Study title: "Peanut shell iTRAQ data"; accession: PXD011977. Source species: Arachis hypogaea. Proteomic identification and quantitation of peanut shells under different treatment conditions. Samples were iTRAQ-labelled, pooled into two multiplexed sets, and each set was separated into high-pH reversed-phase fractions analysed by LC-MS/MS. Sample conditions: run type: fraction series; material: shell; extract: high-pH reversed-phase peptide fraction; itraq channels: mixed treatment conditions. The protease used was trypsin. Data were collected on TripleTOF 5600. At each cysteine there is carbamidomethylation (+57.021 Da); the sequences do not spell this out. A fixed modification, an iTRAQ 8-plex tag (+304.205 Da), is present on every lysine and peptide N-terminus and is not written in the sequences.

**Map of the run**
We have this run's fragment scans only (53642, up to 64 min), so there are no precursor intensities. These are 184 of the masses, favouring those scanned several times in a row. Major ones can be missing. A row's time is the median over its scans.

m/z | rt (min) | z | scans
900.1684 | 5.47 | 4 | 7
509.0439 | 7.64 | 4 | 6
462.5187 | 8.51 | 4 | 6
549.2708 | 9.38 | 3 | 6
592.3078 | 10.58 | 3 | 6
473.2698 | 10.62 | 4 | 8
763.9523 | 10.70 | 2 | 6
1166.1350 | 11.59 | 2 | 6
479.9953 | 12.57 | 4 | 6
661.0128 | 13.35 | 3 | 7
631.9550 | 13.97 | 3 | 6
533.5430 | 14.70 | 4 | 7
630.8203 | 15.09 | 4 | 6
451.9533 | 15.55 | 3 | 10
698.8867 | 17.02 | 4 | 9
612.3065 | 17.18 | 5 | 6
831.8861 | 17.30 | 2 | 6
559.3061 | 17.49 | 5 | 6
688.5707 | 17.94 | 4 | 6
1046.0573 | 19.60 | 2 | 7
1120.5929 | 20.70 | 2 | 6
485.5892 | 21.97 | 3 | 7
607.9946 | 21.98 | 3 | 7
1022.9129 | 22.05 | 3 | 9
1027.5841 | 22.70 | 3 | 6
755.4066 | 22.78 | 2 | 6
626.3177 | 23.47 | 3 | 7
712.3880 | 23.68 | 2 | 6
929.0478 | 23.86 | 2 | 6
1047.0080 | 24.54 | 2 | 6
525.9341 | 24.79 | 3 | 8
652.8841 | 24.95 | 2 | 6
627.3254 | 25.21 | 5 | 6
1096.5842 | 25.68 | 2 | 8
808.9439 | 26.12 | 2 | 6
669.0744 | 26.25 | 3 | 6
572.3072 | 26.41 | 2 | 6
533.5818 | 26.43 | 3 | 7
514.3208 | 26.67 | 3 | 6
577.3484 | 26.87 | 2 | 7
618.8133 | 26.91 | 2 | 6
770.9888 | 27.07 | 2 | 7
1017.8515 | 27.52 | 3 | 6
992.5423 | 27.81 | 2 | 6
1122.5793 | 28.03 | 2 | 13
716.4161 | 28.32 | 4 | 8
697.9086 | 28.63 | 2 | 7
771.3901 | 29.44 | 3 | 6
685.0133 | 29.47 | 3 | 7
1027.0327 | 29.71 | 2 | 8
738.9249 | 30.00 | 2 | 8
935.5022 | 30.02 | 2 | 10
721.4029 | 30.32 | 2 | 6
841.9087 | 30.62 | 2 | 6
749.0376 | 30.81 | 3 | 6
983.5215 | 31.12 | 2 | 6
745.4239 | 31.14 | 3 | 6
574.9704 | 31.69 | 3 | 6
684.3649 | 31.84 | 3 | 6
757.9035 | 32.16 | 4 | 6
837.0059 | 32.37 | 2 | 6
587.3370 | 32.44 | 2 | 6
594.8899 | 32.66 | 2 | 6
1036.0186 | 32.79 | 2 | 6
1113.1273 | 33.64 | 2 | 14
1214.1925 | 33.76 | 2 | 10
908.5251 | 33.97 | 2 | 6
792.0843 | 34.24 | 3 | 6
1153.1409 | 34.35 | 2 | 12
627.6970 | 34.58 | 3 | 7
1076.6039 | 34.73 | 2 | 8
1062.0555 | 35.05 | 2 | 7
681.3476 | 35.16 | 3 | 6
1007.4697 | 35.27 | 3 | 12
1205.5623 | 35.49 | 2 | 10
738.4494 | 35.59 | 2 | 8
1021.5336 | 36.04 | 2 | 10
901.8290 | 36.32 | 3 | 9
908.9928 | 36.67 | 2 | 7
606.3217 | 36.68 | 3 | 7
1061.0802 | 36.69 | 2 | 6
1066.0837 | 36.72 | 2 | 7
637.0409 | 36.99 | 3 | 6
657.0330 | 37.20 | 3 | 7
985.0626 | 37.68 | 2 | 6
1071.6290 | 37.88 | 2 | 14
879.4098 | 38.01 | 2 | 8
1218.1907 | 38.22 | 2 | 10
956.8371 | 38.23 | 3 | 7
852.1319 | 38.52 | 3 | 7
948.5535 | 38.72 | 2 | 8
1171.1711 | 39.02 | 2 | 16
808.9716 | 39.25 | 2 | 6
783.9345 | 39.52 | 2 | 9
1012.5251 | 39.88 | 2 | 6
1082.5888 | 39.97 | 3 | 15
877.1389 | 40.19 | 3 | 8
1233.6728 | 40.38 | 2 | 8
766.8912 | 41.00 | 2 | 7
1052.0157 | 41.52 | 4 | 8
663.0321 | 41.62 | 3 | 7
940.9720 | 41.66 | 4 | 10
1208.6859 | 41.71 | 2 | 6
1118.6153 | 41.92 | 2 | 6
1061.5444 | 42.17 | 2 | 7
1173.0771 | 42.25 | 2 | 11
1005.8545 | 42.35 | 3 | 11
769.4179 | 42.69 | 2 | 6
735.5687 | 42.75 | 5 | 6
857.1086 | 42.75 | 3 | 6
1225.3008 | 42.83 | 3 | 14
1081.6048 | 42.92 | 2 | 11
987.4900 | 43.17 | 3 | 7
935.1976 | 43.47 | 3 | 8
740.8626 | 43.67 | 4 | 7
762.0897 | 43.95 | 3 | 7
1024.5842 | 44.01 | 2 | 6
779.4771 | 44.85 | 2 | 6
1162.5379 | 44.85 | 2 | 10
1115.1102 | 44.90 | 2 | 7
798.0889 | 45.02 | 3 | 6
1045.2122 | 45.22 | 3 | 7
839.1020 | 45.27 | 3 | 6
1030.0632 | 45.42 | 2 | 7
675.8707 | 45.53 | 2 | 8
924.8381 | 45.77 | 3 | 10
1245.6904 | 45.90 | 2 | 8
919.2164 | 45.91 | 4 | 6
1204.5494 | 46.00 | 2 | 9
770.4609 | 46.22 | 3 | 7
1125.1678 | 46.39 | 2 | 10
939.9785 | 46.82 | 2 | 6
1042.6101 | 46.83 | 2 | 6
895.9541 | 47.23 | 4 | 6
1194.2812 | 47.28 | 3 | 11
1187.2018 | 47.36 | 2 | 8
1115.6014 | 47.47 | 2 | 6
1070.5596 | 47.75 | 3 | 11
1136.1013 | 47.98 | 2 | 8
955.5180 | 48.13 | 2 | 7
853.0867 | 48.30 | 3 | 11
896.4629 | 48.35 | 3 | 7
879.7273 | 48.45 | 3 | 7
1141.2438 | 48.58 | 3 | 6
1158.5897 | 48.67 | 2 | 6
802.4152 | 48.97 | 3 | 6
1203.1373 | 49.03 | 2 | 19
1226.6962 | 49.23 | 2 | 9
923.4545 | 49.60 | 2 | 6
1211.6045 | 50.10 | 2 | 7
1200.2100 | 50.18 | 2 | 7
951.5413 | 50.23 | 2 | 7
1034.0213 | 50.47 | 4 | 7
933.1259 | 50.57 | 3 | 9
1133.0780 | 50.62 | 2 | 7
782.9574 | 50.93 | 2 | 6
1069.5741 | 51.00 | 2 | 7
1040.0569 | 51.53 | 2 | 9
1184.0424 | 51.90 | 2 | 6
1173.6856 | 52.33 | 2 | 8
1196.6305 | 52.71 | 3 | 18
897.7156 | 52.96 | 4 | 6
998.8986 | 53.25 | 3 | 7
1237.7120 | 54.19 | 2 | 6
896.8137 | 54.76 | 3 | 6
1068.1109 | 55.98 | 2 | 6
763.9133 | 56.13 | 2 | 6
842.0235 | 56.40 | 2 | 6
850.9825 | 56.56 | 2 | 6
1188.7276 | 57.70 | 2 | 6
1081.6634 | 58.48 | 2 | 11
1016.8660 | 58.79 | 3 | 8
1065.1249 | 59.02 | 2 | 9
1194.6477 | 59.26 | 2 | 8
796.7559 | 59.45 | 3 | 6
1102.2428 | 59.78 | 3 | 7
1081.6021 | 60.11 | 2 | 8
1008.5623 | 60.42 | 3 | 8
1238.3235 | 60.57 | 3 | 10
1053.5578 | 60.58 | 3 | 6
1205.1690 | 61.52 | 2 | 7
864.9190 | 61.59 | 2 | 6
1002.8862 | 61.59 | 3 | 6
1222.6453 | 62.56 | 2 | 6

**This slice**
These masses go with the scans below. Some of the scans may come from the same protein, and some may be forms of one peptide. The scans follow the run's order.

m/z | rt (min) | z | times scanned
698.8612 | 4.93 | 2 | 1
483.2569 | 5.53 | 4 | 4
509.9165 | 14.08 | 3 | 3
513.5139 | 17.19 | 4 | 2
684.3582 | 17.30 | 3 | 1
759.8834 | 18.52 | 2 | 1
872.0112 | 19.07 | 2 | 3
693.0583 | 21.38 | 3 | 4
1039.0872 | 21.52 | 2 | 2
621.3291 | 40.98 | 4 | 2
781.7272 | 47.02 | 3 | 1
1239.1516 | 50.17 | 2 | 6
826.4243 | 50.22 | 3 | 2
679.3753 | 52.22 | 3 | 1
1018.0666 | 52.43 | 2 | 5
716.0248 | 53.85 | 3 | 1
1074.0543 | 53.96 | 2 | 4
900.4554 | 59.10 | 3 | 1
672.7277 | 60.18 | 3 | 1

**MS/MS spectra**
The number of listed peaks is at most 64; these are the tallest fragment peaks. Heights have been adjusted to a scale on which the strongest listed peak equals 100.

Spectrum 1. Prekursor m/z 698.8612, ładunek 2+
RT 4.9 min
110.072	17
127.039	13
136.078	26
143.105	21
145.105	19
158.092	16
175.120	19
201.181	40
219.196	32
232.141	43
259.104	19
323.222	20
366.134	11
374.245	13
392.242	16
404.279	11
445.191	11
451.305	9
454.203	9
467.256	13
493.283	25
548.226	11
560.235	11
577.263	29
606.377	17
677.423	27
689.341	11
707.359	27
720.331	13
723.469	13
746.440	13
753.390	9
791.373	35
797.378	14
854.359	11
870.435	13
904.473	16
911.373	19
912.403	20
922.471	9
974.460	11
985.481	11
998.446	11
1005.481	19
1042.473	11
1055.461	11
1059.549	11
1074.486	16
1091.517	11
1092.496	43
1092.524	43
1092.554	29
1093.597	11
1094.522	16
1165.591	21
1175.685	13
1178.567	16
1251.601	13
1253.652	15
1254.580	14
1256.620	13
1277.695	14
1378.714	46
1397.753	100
Top hit: STIASASQDGR
Confidence in the match: 99%
Alternative assignments: none
Protein: Phosphatidate cytidylyltransferase (Ahy_A07g031246, A0A445C3C3)
Marked peaks:
158.092 y1-NH3
175.120 y1
232.141 y2
392.242 b1
493.283 b2
606.377 b3
677.423 b4
720.331 y7
746.440 b5-H2O
791.373 y8
1005.481 y10
1165.591 b9

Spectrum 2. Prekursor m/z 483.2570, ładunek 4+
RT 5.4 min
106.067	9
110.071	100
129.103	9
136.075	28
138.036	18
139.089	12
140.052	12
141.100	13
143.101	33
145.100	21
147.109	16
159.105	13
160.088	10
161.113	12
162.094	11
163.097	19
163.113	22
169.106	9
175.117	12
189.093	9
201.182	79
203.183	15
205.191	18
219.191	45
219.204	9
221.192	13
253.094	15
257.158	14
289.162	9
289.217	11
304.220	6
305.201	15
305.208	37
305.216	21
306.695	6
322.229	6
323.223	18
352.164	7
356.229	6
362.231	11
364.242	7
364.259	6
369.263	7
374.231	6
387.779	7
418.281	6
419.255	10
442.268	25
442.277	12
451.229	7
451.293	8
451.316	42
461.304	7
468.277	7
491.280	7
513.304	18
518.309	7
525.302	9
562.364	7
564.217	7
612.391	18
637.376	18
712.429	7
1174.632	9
Top hit: HAVVHDQTTGEK
Confidence in the match: 99%
Alternative assignments: none
Protein: 2-oxoglutarate dehydrogenase, mitochondrial (Ahy_A04g017206, A0A445DAA8)
Marked peaks:
110.071 imm(H)
257.158 b2 2+
306.695 b3 2+
356.229 b4 2+
442.268 b1
451.229 int VVHD
451.316 y1
513.304 b2
637.376 y3
1174.632 b8-H2O

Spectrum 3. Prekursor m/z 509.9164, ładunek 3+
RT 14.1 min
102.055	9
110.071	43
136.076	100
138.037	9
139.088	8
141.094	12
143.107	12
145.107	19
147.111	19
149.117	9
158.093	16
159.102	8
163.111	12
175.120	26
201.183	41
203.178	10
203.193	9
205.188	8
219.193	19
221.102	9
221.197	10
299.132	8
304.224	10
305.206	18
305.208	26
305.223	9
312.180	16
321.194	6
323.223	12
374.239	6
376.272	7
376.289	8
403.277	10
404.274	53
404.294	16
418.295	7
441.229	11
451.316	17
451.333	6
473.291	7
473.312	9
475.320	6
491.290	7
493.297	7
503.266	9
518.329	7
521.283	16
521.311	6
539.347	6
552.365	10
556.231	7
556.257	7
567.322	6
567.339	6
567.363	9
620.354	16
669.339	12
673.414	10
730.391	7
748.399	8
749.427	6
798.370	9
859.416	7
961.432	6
Top hit: VYYELDEHR
Confidence in the match: 99%
Alternative assignments: none
Protein: 2-oxoglutarate dehydrogenase, mitochondrial (Ahy_A04g017206, A0A445DAA8)
Marked peaks:
102.055 imm(E)
110.071 imm(H)
136.076 imm(Y)
158.093 y1-NH3
175.120 y1
312.180 y2
376.289 a1
404.274 b1
441.229 y3
539.347 a2
556.257 y4
567.339 b2
669.339 y5
798.370 y6
961.432 y7

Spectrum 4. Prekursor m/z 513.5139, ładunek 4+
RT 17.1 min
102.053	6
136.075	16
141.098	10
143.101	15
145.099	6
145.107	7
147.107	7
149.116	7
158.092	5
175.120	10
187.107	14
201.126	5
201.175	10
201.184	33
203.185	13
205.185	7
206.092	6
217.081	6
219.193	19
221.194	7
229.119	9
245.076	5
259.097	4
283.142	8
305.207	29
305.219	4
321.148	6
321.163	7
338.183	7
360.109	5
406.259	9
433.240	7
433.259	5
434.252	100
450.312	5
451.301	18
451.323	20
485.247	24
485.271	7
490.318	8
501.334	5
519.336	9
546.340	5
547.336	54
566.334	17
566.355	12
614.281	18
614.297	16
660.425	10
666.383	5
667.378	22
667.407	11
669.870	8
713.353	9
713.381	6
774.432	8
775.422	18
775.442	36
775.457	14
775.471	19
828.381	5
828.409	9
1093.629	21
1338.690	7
Top hit: ELKDEDVEFYR
Confidence in the match: 99%
Alternative assignments: none
Protein: methionine--tRNA ligase (Ahy_A03g016141, A0A445E2D4)
Marked peaks:
102.053 imm(E)
136.075 imm(Y)
158.092 y1-NH3
175.120 y1
321.148 y2-NH3
338.183 y2
406.259 a1
434.252 b1
485.247 y3
490.318 b3 2+
519.336 a2
547.336 b2
614.297 y4
669.870 b6 2+
713.353 y5
775.422 b8-NH3 2+
828.381 y6

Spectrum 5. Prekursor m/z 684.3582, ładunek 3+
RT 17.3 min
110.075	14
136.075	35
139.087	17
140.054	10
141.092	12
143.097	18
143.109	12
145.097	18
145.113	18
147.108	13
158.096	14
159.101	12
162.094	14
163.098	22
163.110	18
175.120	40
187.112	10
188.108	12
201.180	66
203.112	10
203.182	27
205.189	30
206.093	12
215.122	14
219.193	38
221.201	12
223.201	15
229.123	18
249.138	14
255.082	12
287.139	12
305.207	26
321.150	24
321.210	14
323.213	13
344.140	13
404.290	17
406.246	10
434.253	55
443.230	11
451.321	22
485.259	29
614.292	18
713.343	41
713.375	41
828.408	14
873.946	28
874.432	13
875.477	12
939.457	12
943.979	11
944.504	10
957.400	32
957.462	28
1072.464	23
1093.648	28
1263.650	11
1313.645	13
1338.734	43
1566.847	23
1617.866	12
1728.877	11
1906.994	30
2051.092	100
The same neutral mass as scan 4, in a different charge state and at about the same time. The peaks in common include scan 4's b1, y1, y3 and y4.
Top hit: ELKDEDVEFYR
Confidence in the match: 99%
Alternative assignments: none
Protein: methionine--tRNA ligase (Ahy_A03g016141, A0A445E2D4)
Marked peaks:
136.075 imm(Y)
158.096 y1-NH3
175.120 y1
321.150 y2-NH3
434.253 b1
485.259 y3
614.292 y4
713.375 y5
1072.464 y8
1338.734 b6
1566.847 b8
1617.866 y10
2051.092 precursor

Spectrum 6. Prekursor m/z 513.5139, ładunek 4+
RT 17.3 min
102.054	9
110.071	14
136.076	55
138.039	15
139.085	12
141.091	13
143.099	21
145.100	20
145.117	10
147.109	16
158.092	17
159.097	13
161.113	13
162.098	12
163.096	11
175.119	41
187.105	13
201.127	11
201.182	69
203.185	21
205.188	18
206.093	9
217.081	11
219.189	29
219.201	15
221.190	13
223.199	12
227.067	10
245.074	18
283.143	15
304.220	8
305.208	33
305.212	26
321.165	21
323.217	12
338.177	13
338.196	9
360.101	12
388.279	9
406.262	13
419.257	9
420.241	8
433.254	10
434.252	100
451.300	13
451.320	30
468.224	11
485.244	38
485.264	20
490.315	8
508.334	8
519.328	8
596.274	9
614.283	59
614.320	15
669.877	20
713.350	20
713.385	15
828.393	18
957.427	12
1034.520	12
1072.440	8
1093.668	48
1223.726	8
The same precursor as scan 4 and at about the same time. The peaks in common include scan 4's b3 2+, b6 2+, y1, y2, y3, y4, y5 and y6.
Top hit: ELKDEDVEFYR
Confidence in the match: 99%
Alternative assignments: none
Protein: methionine--tRNA ligase (Ahy_A03g016141, A0A445E2D4)
Marked peaks:
102.054 imm(E)
136.076 imm(Y)
158.092 y1-NH3
175.119 y1
305.208 cleaved tag
338.177 y2
360.101 int DED
406.262 a1
434.252 b1
468.224 y3-NH3
485.244 y3
490.315 b3 2+
596.274 y4-H2O
614.283 y4
669.877 b6 2+
713.350 y5
828.393 y6
957.427 y7
1072.440 y8
1223.726 b5

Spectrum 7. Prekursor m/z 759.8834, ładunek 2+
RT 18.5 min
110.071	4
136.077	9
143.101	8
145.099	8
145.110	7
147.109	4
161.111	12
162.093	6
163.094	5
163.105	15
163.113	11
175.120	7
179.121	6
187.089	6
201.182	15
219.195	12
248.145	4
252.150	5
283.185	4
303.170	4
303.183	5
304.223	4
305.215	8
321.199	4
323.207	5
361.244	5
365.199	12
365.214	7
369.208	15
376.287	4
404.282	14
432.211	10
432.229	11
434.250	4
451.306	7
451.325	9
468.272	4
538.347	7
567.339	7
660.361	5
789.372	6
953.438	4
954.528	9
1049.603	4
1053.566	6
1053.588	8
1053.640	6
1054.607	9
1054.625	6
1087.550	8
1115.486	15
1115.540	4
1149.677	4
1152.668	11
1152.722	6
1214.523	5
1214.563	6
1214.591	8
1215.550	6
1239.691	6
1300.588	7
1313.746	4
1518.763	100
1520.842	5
Top hit: VYYELDEQR
Confidence in the match: 90%
Alternative assignments: none
Protein: a variant or close relative of 2-oxoglutarate dehydrogenase, mitochondrial (Ahy_A04g017206, A0A445DAA8)
Marked peaks:
136.077 imm(Y)
175.120 y1
303.183 y2
376.287 a1
404.282 b1
567.339 b2
789.372 y6
954.528 b5-H2O
1087.550 b6
1115.486 y8
1518.763 precursor

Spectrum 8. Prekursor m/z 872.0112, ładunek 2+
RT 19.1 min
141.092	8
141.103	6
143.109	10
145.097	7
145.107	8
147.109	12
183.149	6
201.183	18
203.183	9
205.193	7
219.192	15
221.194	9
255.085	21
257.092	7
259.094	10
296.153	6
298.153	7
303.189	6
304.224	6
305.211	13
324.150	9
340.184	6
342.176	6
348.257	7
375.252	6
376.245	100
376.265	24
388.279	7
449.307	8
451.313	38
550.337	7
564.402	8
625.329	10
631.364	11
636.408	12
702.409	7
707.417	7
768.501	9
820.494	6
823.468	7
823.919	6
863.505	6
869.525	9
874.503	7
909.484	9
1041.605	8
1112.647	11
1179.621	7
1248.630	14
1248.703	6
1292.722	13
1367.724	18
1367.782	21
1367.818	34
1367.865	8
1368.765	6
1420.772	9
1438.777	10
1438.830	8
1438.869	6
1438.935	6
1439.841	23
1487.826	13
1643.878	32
Top hit: APSAATATGFLK
Confidence in the match: 99%
Alternative assignments: none
Protein: 2-oxoglutarate dehydrogenase, mitochondrial (Ahy_A04g017206, A0A445DAA8)
Marked peaks:
305.211 cleaved tag
348.257 a1
376.245 b1
451.313 y1
564.402 y2
631.364 b4
702.409 b5
768.501 y4
863.505 precursor-NH3 2+
869.525 y5
874.503 b7
1041.605 y7
1112.647 y8
1179.621 b10
1292.722 b11
1367.782 y11

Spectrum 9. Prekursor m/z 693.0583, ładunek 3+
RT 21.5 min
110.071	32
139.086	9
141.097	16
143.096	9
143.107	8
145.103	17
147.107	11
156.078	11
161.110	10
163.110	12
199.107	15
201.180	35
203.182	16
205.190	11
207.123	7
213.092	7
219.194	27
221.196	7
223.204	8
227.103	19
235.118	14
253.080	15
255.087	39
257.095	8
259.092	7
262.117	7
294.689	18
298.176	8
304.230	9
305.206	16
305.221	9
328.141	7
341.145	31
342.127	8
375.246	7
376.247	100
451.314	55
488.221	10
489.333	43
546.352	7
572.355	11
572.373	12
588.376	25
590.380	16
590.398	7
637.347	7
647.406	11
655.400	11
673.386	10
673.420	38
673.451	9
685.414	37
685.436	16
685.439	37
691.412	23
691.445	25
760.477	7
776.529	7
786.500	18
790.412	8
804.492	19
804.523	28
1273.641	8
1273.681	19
Top hit: AITTIPENFTPHK
Confidence in the match: 99%
Alternative assignments: none
Protein: 2-oxoglutarate dehydrogenase, mitochondrial (Ahy_A04g017206, A0A445DAA8)
Marked peaks:
110.071 imm(H)
294.689 y2 2+
341.145 int PEN
376.247 b1
451.314 y1
489.333 b2
572.373 b3-H2O
588.376 y2
590.380 b3
637.347 y8 2+
673.420 b4-H2O
685.436 y3
786.500 b5-H2O
804.523 b5
1273.681 y8

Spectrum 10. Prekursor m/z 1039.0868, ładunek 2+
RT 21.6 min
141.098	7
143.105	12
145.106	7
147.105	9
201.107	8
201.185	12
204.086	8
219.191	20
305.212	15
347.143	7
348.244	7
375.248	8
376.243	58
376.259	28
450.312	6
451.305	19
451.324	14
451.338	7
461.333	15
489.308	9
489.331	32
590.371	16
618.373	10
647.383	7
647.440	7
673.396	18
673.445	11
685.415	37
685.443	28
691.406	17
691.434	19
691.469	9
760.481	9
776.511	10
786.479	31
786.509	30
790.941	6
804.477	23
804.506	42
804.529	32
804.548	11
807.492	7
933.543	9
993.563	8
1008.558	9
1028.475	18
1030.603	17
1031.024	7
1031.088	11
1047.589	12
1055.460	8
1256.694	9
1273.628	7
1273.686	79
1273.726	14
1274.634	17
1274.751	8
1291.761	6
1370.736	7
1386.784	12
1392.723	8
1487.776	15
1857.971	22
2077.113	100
The same neutral mass as scan 9, in a different charge state and at about the same time. Shared peaks include scan 9's b1, b2, b3, b5, y1, y3 and y8.
Top hit: AITTIPENFTPHK
Confidence in the match: 99%
Alternative assignments: none
Protein: 2-oxoglutarate dehydrogenase, mitochondrial (Ahy_A04g017206, A0A445DAA8)
Marked peaks:
305.212 cleaved tag
376.243 b1
451.324 y1
461.333 a2
489.331 b2
590.371 b3
685.443 y3
691.434 b4
786.479 y4
786.509 b5-H2O
804.506 b5
933.543 y5
1030.603 b7
1047.589 y6
1273.686 y8
1273.726 b9-H2O
1386.784 y9

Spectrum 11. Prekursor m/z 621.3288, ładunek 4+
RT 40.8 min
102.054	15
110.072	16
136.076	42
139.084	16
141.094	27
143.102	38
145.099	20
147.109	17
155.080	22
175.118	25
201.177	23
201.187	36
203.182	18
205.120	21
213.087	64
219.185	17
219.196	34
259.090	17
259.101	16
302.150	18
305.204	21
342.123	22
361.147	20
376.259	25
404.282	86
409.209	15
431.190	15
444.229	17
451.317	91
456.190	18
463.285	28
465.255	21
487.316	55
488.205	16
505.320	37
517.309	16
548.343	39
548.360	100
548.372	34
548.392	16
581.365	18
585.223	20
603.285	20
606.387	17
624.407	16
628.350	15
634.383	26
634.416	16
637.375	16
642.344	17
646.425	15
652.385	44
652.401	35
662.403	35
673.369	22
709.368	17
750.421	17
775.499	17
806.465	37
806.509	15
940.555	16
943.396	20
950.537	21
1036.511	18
Top hit: VTFPGFEGNPDELLNPK
Confidence in the match: 99%
Alternative assignments: none
Protein: methionine--tRNA ligase (Ahy_A03g016141, A0A445E2D4)
Marked peaks:
102.054 imm(E)
302.150 int FPG
404.282 b1
431.190 int PGFE
451.317 y1
487.316 b2-H2O
505.320 b2
548.372 y2
624.407 a3
634.383 b3-H2O
652.401 b3
662.403 y3
775.499 y4
806.465 b5

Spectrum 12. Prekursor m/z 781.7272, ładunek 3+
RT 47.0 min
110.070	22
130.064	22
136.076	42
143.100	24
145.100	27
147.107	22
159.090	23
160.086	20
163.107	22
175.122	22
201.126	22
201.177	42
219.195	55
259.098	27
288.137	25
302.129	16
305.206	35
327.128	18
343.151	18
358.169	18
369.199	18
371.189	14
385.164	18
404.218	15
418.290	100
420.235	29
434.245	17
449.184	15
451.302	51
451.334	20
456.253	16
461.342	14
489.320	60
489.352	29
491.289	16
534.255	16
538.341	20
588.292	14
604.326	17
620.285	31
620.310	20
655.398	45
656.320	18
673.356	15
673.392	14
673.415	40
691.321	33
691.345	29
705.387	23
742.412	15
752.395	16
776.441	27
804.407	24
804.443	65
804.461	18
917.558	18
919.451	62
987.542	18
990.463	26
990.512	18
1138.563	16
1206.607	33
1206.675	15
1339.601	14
Top hit: IAPSMLSSDFAN[+0.9840]LASETQR
Confidence in the match: 60%
Alternative assignments: none
Protein: Ribulose-phosphate 3-epimerase (Ahy_A10g047817, A0A445B3J5), if the peptide is right
Marked peaks:
175.122 y1
404.218 y3
418.290 b1
461.342 a2
620.310 y5
655.398 b4-H2O
673.415 b4
691.345 y6
804.407 y7
804.461 b5
917.558 b6
919.451 y8
1339.601 y12

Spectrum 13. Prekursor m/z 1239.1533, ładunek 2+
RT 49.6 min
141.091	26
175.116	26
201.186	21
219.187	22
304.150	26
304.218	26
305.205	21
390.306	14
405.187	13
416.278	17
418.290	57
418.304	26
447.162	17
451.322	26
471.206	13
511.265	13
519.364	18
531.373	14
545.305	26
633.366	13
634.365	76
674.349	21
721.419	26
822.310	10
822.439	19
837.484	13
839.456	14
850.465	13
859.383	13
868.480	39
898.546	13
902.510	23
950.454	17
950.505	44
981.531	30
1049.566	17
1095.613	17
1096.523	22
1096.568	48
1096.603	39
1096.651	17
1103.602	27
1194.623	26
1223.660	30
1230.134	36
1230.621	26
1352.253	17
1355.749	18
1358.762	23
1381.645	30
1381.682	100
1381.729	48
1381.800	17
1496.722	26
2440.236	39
Top hit: LTDSFLDGTSSVYLEELQR
Confidence in the match: 99%
Alternative assignments: none
Protein: 2-oxoglutarate dehydrogenase, mitochondrial (Ahy_A04g017206, A0A445DAA8)
Marked peaks:
175.116 y1
390.306 a1
418.290 b1
545.305 y4
634.365 b3
674.349 y5
850.465 b5-H2O
868.480 b5
950.505 y7
1049.566 y8
1096.568 b7
1230.134 precursor-H2O 2+
1230.621 precursor-NH3 2+
1381.682 y12
1496.722 y13

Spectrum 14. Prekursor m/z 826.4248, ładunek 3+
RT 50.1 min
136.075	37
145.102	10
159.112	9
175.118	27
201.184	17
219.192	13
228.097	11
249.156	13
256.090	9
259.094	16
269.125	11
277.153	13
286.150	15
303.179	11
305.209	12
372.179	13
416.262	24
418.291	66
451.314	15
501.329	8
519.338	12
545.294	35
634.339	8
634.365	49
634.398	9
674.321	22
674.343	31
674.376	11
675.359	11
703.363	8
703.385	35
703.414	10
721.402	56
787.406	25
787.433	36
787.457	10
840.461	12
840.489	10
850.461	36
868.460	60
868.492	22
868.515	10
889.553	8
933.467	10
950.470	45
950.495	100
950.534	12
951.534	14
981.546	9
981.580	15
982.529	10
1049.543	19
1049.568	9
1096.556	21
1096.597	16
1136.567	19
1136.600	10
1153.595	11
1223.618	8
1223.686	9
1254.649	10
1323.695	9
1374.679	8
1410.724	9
The same neutral mass as scan 13, in a different charge state and at about the same time. Shared peaks include that scan's b1, b3, b5, y1, y4, y5, y7 and y8.
Top hit: LTDSFLDGTSSVYLEELQR
Confidence in the match: 99%
Alternative assignments: none
Protein: 2-oxoglutarate dehydrogenase, mitochondrial (Ahy_A04g017206, A0A445DAA8)
Marked peaks:
136.075 imm(Y)
175.118 y1
277.153 int YL
286.150 y2-NH3
303.179 y2
305.209 cleaved tag
416.262 y3
418.291 b1
501.329 b2-H2O
519.338 b2
545.294 y4
634.365 b3
674.343 y5
703.385 b4-H2O
721.402 b4
787.433 y6
850.461 b5-H2O
868.460 b5
933.467 y7-NH3
950.495 y7
981.546 b6
1049.568 y8
1096.597 b7
1136.600 y9
1153.595 b8
1223.618 y10
1254.649 b9
1323.695 b10-H2O
1410.724 b11-H2O

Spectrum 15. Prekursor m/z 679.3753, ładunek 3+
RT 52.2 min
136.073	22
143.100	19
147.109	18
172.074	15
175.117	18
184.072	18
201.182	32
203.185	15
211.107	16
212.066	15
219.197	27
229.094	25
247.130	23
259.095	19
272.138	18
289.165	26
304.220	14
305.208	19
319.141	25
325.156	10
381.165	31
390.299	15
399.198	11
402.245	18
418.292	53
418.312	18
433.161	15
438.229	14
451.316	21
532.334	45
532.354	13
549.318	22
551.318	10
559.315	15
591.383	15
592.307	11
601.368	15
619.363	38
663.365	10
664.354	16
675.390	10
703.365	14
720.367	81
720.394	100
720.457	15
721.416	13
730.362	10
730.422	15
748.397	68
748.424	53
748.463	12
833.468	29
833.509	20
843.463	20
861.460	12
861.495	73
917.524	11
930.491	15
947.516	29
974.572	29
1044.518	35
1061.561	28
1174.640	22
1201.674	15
Top hit: LNSELLNNLGNFINR as its M+1 isotope
Confidence in the match: 99%
Alternative assignments: none
Protein: methionine--tRNA ligase (Ahy_A03g016141, A0A445E2D4)
Marked peaks:
172.074 int GN
175.117 y1
229.094 int NN
272.138 y2-NH3
289.165 y2
319.141 int GNF
390.299 a1
399.198 int NNLG
402.245 y3
418.292 b1
532.334 b2
549.318 y4
591.383 a3
601.368 b3-H2O
619.363 b3
663.365 y5
703.365 y6-NH3
720.367 y6
748.424 b4
833.468 y7
833.509 a5
861.495 b5
930.491 y8-NH3
947.516 y8
974.572 b6
1044.518 y9-NH3
1061.561 y9
1174.640 y10

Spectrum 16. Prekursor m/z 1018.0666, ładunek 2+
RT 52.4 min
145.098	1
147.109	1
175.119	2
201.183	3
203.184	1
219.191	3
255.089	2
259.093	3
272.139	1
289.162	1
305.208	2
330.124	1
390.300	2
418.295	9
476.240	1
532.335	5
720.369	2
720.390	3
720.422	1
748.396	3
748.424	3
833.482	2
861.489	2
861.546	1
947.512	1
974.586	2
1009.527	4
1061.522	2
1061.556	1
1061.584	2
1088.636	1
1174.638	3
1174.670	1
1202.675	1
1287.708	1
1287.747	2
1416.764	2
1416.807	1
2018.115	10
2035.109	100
Top hit: LNSELLNNLGNFINR
Confidence in the match: 99%
Alternative assignments: none
Protein: methionine--tRNA ligase (Ahy_A03g016141, A0A445E2D4)
Marked peaks:
175.119 y1
272.139 y2-NH3
289.162 y2
390.300 a1
418.295 b1
532.335 b2
720.369 y6
720.422 a4
748.424 b4
861.489 b5
947.512 y8
974.586 b6
1061.556 y9
1088.636 b7
1174.638 y10
1174.670 a8
1202.675 b8
1287.708 y11
1416.764 y12

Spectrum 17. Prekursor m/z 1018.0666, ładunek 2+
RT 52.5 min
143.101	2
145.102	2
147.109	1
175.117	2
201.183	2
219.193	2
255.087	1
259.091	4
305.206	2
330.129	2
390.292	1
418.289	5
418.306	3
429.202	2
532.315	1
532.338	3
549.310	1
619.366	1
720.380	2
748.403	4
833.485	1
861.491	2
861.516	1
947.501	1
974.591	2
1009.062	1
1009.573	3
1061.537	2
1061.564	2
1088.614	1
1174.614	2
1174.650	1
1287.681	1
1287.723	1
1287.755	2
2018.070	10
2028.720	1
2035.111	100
Same precursor as scan 16 and at about the same time. The peaks in common include scan 16's b6, b7, y1, y6, y8, y9, y10 and y11.
Top hit: LNSELLNNLGNFINR
Confidence in the match: 99%
Alternative assignments: none
Protein: methionine--tRNA ligase (Ahy_A03g016141, A0A445E2D4)
Marked peaks:
175.117 y1
390.292 a1
418.289 b1
532.338 b2
549.310 y4
619.366 b3
720.380 y6
748.403 b4
861.491 b5
947.501 y8
974.591 b6
1009.062 precursor-H2O 2+
1061.537 y9
1088.614 b7
1174.650 y10
1287.723 y11
2035.111 precursor

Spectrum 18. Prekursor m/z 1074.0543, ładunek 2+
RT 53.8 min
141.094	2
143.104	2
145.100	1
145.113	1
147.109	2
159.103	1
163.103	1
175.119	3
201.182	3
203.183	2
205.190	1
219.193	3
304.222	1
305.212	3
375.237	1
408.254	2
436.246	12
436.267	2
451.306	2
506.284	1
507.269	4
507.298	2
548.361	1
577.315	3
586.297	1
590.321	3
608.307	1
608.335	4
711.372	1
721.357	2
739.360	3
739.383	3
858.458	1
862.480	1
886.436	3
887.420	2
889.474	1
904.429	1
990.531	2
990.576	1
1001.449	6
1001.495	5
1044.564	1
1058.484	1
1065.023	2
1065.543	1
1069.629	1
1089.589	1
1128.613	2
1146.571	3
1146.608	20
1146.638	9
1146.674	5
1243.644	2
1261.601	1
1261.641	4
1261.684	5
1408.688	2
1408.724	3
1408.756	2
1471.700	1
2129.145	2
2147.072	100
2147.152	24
Top hit: MATMFN[+0.9840]GVTNVVAMSLR
Confidence in the match: 99%
Alternative assignments: none
Protein: Glycoside hydrolase family 5 domain-containing protein (Ahy_B08g089072, A0A444XWL3)
Marked peaks:
175.119 y1
305.212 cleaved tag
375.237 y3
408.254 a1
436.246 b1
506.284 y4
507.298 b2
577.315 y5
590.321 b3-H2O
608.335 b3
721.357 b4-H2O
739.383 b4
886.436 b5
990.531 y9
1058.484 b7
1065.543 precursor-NH3 2+
1089.589 y10
1128.613 y11-H2O
1146.638 y11
1243.644 y12-H2O
1261.641 y12
1408.724 y13
1471.700 b11

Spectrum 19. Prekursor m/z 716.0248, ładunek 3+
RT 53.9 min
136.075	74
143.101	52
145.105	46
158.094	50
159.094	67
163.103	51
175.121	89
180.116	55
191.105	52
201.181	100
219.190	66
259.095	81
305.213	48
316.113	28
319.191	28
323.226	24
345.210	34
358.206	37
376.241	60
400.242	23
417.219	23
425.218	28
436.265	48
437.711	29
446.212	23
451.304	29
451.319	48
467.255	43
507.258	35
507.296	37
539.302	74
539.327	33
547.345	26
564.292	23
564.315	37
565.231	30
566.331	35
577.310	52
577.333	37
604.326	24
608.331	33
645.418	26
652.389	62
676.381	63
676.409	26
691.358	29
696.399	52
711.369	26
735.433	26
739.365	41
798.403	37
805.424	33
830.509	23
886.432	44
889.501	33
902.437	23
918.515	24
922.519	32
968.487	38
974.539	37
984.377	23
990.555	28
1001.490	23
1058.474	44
Against scan 18, the neutral mass is about 1.04 Da lighter. Recurring here: that scan's b2, b3, b5, y1 and y5.
Top hit: MATMFNGVTNVVAMSLR
Confidence in the match: 99%
Alternative assignments: none
Protein: Glycoside hydrolase family 5 domain-containing protein (Ahy_B08g089072, A0A444XWL3)
Marked peaks:
158.094 y1-NH3
175.121 y1
305.213 cleaved tag
358.206 y3-NH3
507.296 b2
577.310 y5
608.331 b3
676.381 y6
739.365 b4
886.432 b5
889.501 y8
990.555 y9

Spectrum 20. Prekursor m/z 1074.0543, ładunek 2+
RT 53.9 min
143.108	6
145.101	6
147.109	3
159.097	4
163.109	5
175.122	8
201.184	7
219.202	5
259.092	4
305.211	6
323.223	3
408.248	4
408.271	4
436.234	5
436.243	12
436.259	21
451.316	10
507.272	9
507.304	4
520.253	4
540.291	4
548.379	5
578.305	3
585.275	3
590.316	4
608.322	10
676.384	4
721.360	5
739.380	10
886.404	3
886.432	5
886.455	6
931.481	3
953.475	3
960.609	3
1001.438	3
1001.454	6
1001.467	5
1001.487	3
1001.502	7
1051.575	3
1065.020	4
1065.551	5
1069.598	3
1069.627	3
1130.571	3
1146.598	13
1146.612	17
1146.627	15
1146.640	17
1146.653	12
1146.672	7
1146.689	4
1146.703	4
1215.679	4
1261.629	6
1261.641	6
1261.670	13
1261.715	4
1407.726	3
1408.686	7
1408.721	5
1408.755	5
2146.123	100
The same precursor as scan 18 and at about the same time. The peaks in common include scan 18's b4, b5, y1, y11 and y13.
Top hit: MATMFN[+0.9840]GVTNVVAMSLR
Confidence in the match: 75%
Alternative assignments: none
Protein: Glycoside hydrolase family 5 domain-containing protein (Ahy_B08g089072, A0A444XWL3), if the peptide is right
Marked peaks:
175.122 y1
305.211 cleaved tag
436.243 y8-H2O 2+
436.259 b1
590.316 b3-H2O
676.384 y6
721.360 b4-H2O
739.380 b4
886.455 b5
1001.467 b6
1065.551 precursor-NH3 2+
1146.627 y11
1261.670 y12
1408.721 y13

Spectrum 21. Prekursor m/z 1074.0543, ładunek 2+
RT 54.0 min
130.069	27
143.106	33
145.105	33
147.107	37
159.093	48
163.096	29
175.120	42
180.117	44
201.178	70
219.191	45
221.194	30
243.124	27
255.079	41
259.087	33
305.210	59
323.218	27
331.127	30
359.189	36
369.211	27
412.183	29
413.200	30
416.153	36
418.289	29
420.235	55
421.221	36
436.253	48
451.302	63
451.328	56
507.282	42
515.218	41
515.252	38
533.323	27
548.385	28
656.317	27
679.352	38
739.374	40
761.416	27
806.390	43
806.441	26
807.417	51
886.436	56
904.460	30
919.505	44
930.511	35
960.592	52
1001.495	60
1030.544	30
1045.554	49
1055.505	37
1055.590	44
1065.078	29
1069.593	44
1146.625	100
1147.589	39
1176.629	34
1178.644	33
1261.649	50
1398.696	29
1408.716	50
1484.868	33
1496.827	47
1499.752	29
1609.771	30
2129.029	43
Same precursor as scan 18 and at about the same time. Recurring here: that scan's b1, b4, b5, y1, y11, y12 and y13.
Top hit: MATMFN[+0.9840]GVTNVVAMSLR
Confidence in the match: 75%
Alternative assignments: none
Protein: Glycoside hydrolase family 5 domain-containing protein (Ahy_B08g089072, A0A444XWL3), if the peptide is right
Marked peaks:
175.120 y1
305.210 cleaved tag
436.253 b1
507.282 b2
739.374 b4
886.436 b5
1146.625 y11
1261.649 y12
1408.716 y13

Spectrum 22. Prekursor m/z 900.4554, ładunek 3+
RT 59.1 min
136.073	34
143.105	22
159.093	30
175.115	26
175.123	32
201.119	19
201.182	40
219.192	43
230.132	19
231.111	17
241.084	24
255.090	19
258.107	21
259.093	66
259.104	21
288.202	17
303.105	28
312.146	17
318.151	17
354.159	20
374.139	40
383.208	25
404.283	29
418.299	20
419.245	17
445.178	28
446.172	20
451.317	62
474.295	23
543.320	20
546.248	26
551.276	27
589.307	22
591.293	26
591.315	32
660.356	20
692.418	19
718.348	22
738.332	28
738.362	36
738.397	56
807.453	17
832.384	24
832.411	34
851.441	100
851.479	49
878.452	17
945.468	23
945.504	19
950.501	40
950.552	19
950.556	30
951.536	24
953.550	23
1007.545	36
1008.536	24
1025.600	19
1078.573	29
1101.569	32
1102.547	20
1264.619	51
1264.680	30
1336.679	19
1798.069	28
Top hit: NGDFIVGAEEVYGVLNEDWIR
Confidence in the match: 99%
Alternative assignments: none
Protein: Glycoside hydrolase family 5 domain-containing protein (Ahy_B08g089072, A0A444XWL3)
Marked peaks:
136.073 imm(Y)
159.093 imm(W)
175.115 y1
258.107 int GAE
288.202 y2
419.245 b1
551.276 y9 2+
589.307 y4
591.315 b3
718.348 y5
738.362 b4
832.384 y6
851.441 b5
945.468 y7
950.501 b6
1007.545 b7
1078.573 b8
1101.569 y9
1264.619 y10
1336.679 b10

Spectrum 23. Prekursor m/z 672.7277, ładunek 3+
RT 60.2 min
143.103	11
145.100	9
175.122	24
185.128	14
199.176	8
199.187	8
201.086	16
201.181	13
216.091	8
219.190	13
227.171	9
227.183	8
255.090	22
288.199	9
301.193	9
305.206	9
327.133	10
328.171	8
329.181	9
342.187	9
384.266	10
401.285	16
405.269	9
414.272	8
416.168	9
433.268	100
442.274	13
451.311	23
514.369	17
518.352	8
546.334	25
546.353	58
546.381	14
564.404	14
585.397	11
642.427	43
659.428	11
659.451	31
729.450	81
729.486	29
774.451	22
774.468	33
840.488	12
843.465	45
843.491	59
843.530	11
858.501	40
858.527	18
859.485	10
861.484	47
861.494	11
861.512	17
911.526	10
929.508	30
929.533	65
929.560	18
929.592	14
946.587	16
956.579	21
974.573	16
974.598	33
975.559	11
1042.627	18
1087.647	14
Top hit: QLLDSLLAESGALLLR
Confidence in the match: 99%
Alternative assignments: none
Protein: TauD/TfdA-like domain-containing protein (Ahy_A07g036207, A0A445CFH8)
Marked peaks:
175.122 y1
185.128 int LA
201.086 int AE
288.199 y2
329.181 int SGAL
384.266 y3-NH3
401.285 y3
405.269 a1
433.268 b1
514.369 y4
518.352 a2
546.353 b2
585.397 y5
642.427 y6
659.428 b3
729.450 y7
774.468 b4
840.488 y8-H2O
843.491 b5-H2O
858.501 y8
861.494 b5
911.526 y9-H2O
929.533 y9
946.587 a6
956.579 b6-H2O
974.573 b6
1042.627 y10
1087.647 b7

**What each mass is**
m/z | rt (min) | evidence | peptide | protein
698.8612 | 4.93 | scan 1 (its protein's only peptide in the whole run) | STIASASQDGR | Phosphatidate cytidylyltransferase (A0A445C3C3) (rests on one peptide)
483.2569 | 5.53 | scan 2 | HAVVHDQTTGEK | 2-oxoglutarate dehydrogenase, mitochondrial (A0A445DAA8)
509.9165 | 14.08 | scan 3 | VYYELDEHR | 2-oxoglutarate dehydrogenase, mitochondrial (A0A445DAA8)
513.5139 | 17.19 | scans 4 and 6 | ELKDEDVEFYR | methionine--tRNA ligase (A0A445E2D4)
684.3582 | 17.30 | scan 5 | ELKDEDVEFYR | methionine--tRNA ligase (A0A445E2D4)
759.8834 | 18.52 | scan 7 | VYYELDEQR | a variant or close relative of 2-oxoglutarate dehydrogenase, mitochondrial (A0A445DAA8)
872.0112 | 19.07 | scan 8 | APSAATATGFLK | 2-oxoglutarate dehydrogenase, mitochondrial (A0A445DAA8)
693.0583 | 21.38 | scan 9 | AITTIPENFTPHK | 2-oxoglutarate dehydrogenase, mitochondrial (A0A445DAA8)
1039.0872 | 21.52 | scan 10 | AITTIPENFTPHK | 2-oxoglutarate dehydrogenase, mitochondrial (A0A445DAA8)
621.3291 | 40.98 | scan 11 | VTFPGFEGNPDELLNPK | methionine--tRNA ligase (A0A445E2D4)
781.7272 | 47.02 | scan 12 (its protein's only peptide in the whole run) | IAPSMLSSDFAN[+0.9840]LASETQR (uncertain) | Ribulose-phosphate 3-epimerase (A0A445B3J5), if the peptide is right (rests on one peptide)
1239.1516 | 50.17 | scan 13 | LTDSFLDGTSSVYLEELQR | 2-oxoglutarate dehydrogenase, mitochondrial (A0A445DAA8)
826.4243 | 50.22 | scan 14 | LTDSFLDGTSSVYLEELQR | 2-oxoglutarate dehydrogenase, mitochondrial (A0A445DAA8)
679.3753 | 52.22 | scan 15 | LNSELLNNLGNFINR as its M+1 isotope | methionine--tRNA ligase (A0A445E2D4)
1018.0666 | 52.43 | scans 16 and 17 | LNSELLNNLGNFINR | methionine--tRNA ligase (A0A445E2D4)
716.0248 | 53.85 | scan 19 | MATMFNGVTNVVAMSLR | Glycoside hydrolase family 5 domain-containing protein (A0A444XWL3)
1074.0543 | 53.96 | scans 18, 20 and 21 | MATMFN[+0.9840]GVTNVVAMSLR | Glycoside hydrolase family 5 domain-containing protein (A0A444XWL3)
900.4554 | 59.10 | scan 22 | NGDFIVGAEEVYGVLNEDWIR | Glycoside hydrolase family 5 domain-containing protein (A0A444XWL3)
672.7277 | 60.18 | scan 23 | QLLDSLLAESGALLLR | TauD/TfdA-like domain-containing protein (A0A445CFH8)

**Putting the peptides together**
- Scans 2, 3, 7, 8, 9, 10, 13 and 14: 6 peptides of 2-oxoglutarate dehydrogenase, mitochondrial (Ahy_A04g017206, A0A445DAA8) or of its close relatives.
- Scans 4, 5, 6, 11, 15, 16 and 17: 3 peptides of methionine--tRNA ligase (Ahy_A03g016141, A0A445E2D4). These scans cover residues 455-469, 633-643 and 849-865 of its 2009 residues.
- Scans 18, 19 and 22: 2 peptides of Glycoside hydrolase family 5 domain-containing protein (Ahy_B08g089072, A0A444XWL3). These scans cover residues 199-215 and 367-387 of its 553 residues. Scans 20 and 21 may belong here too.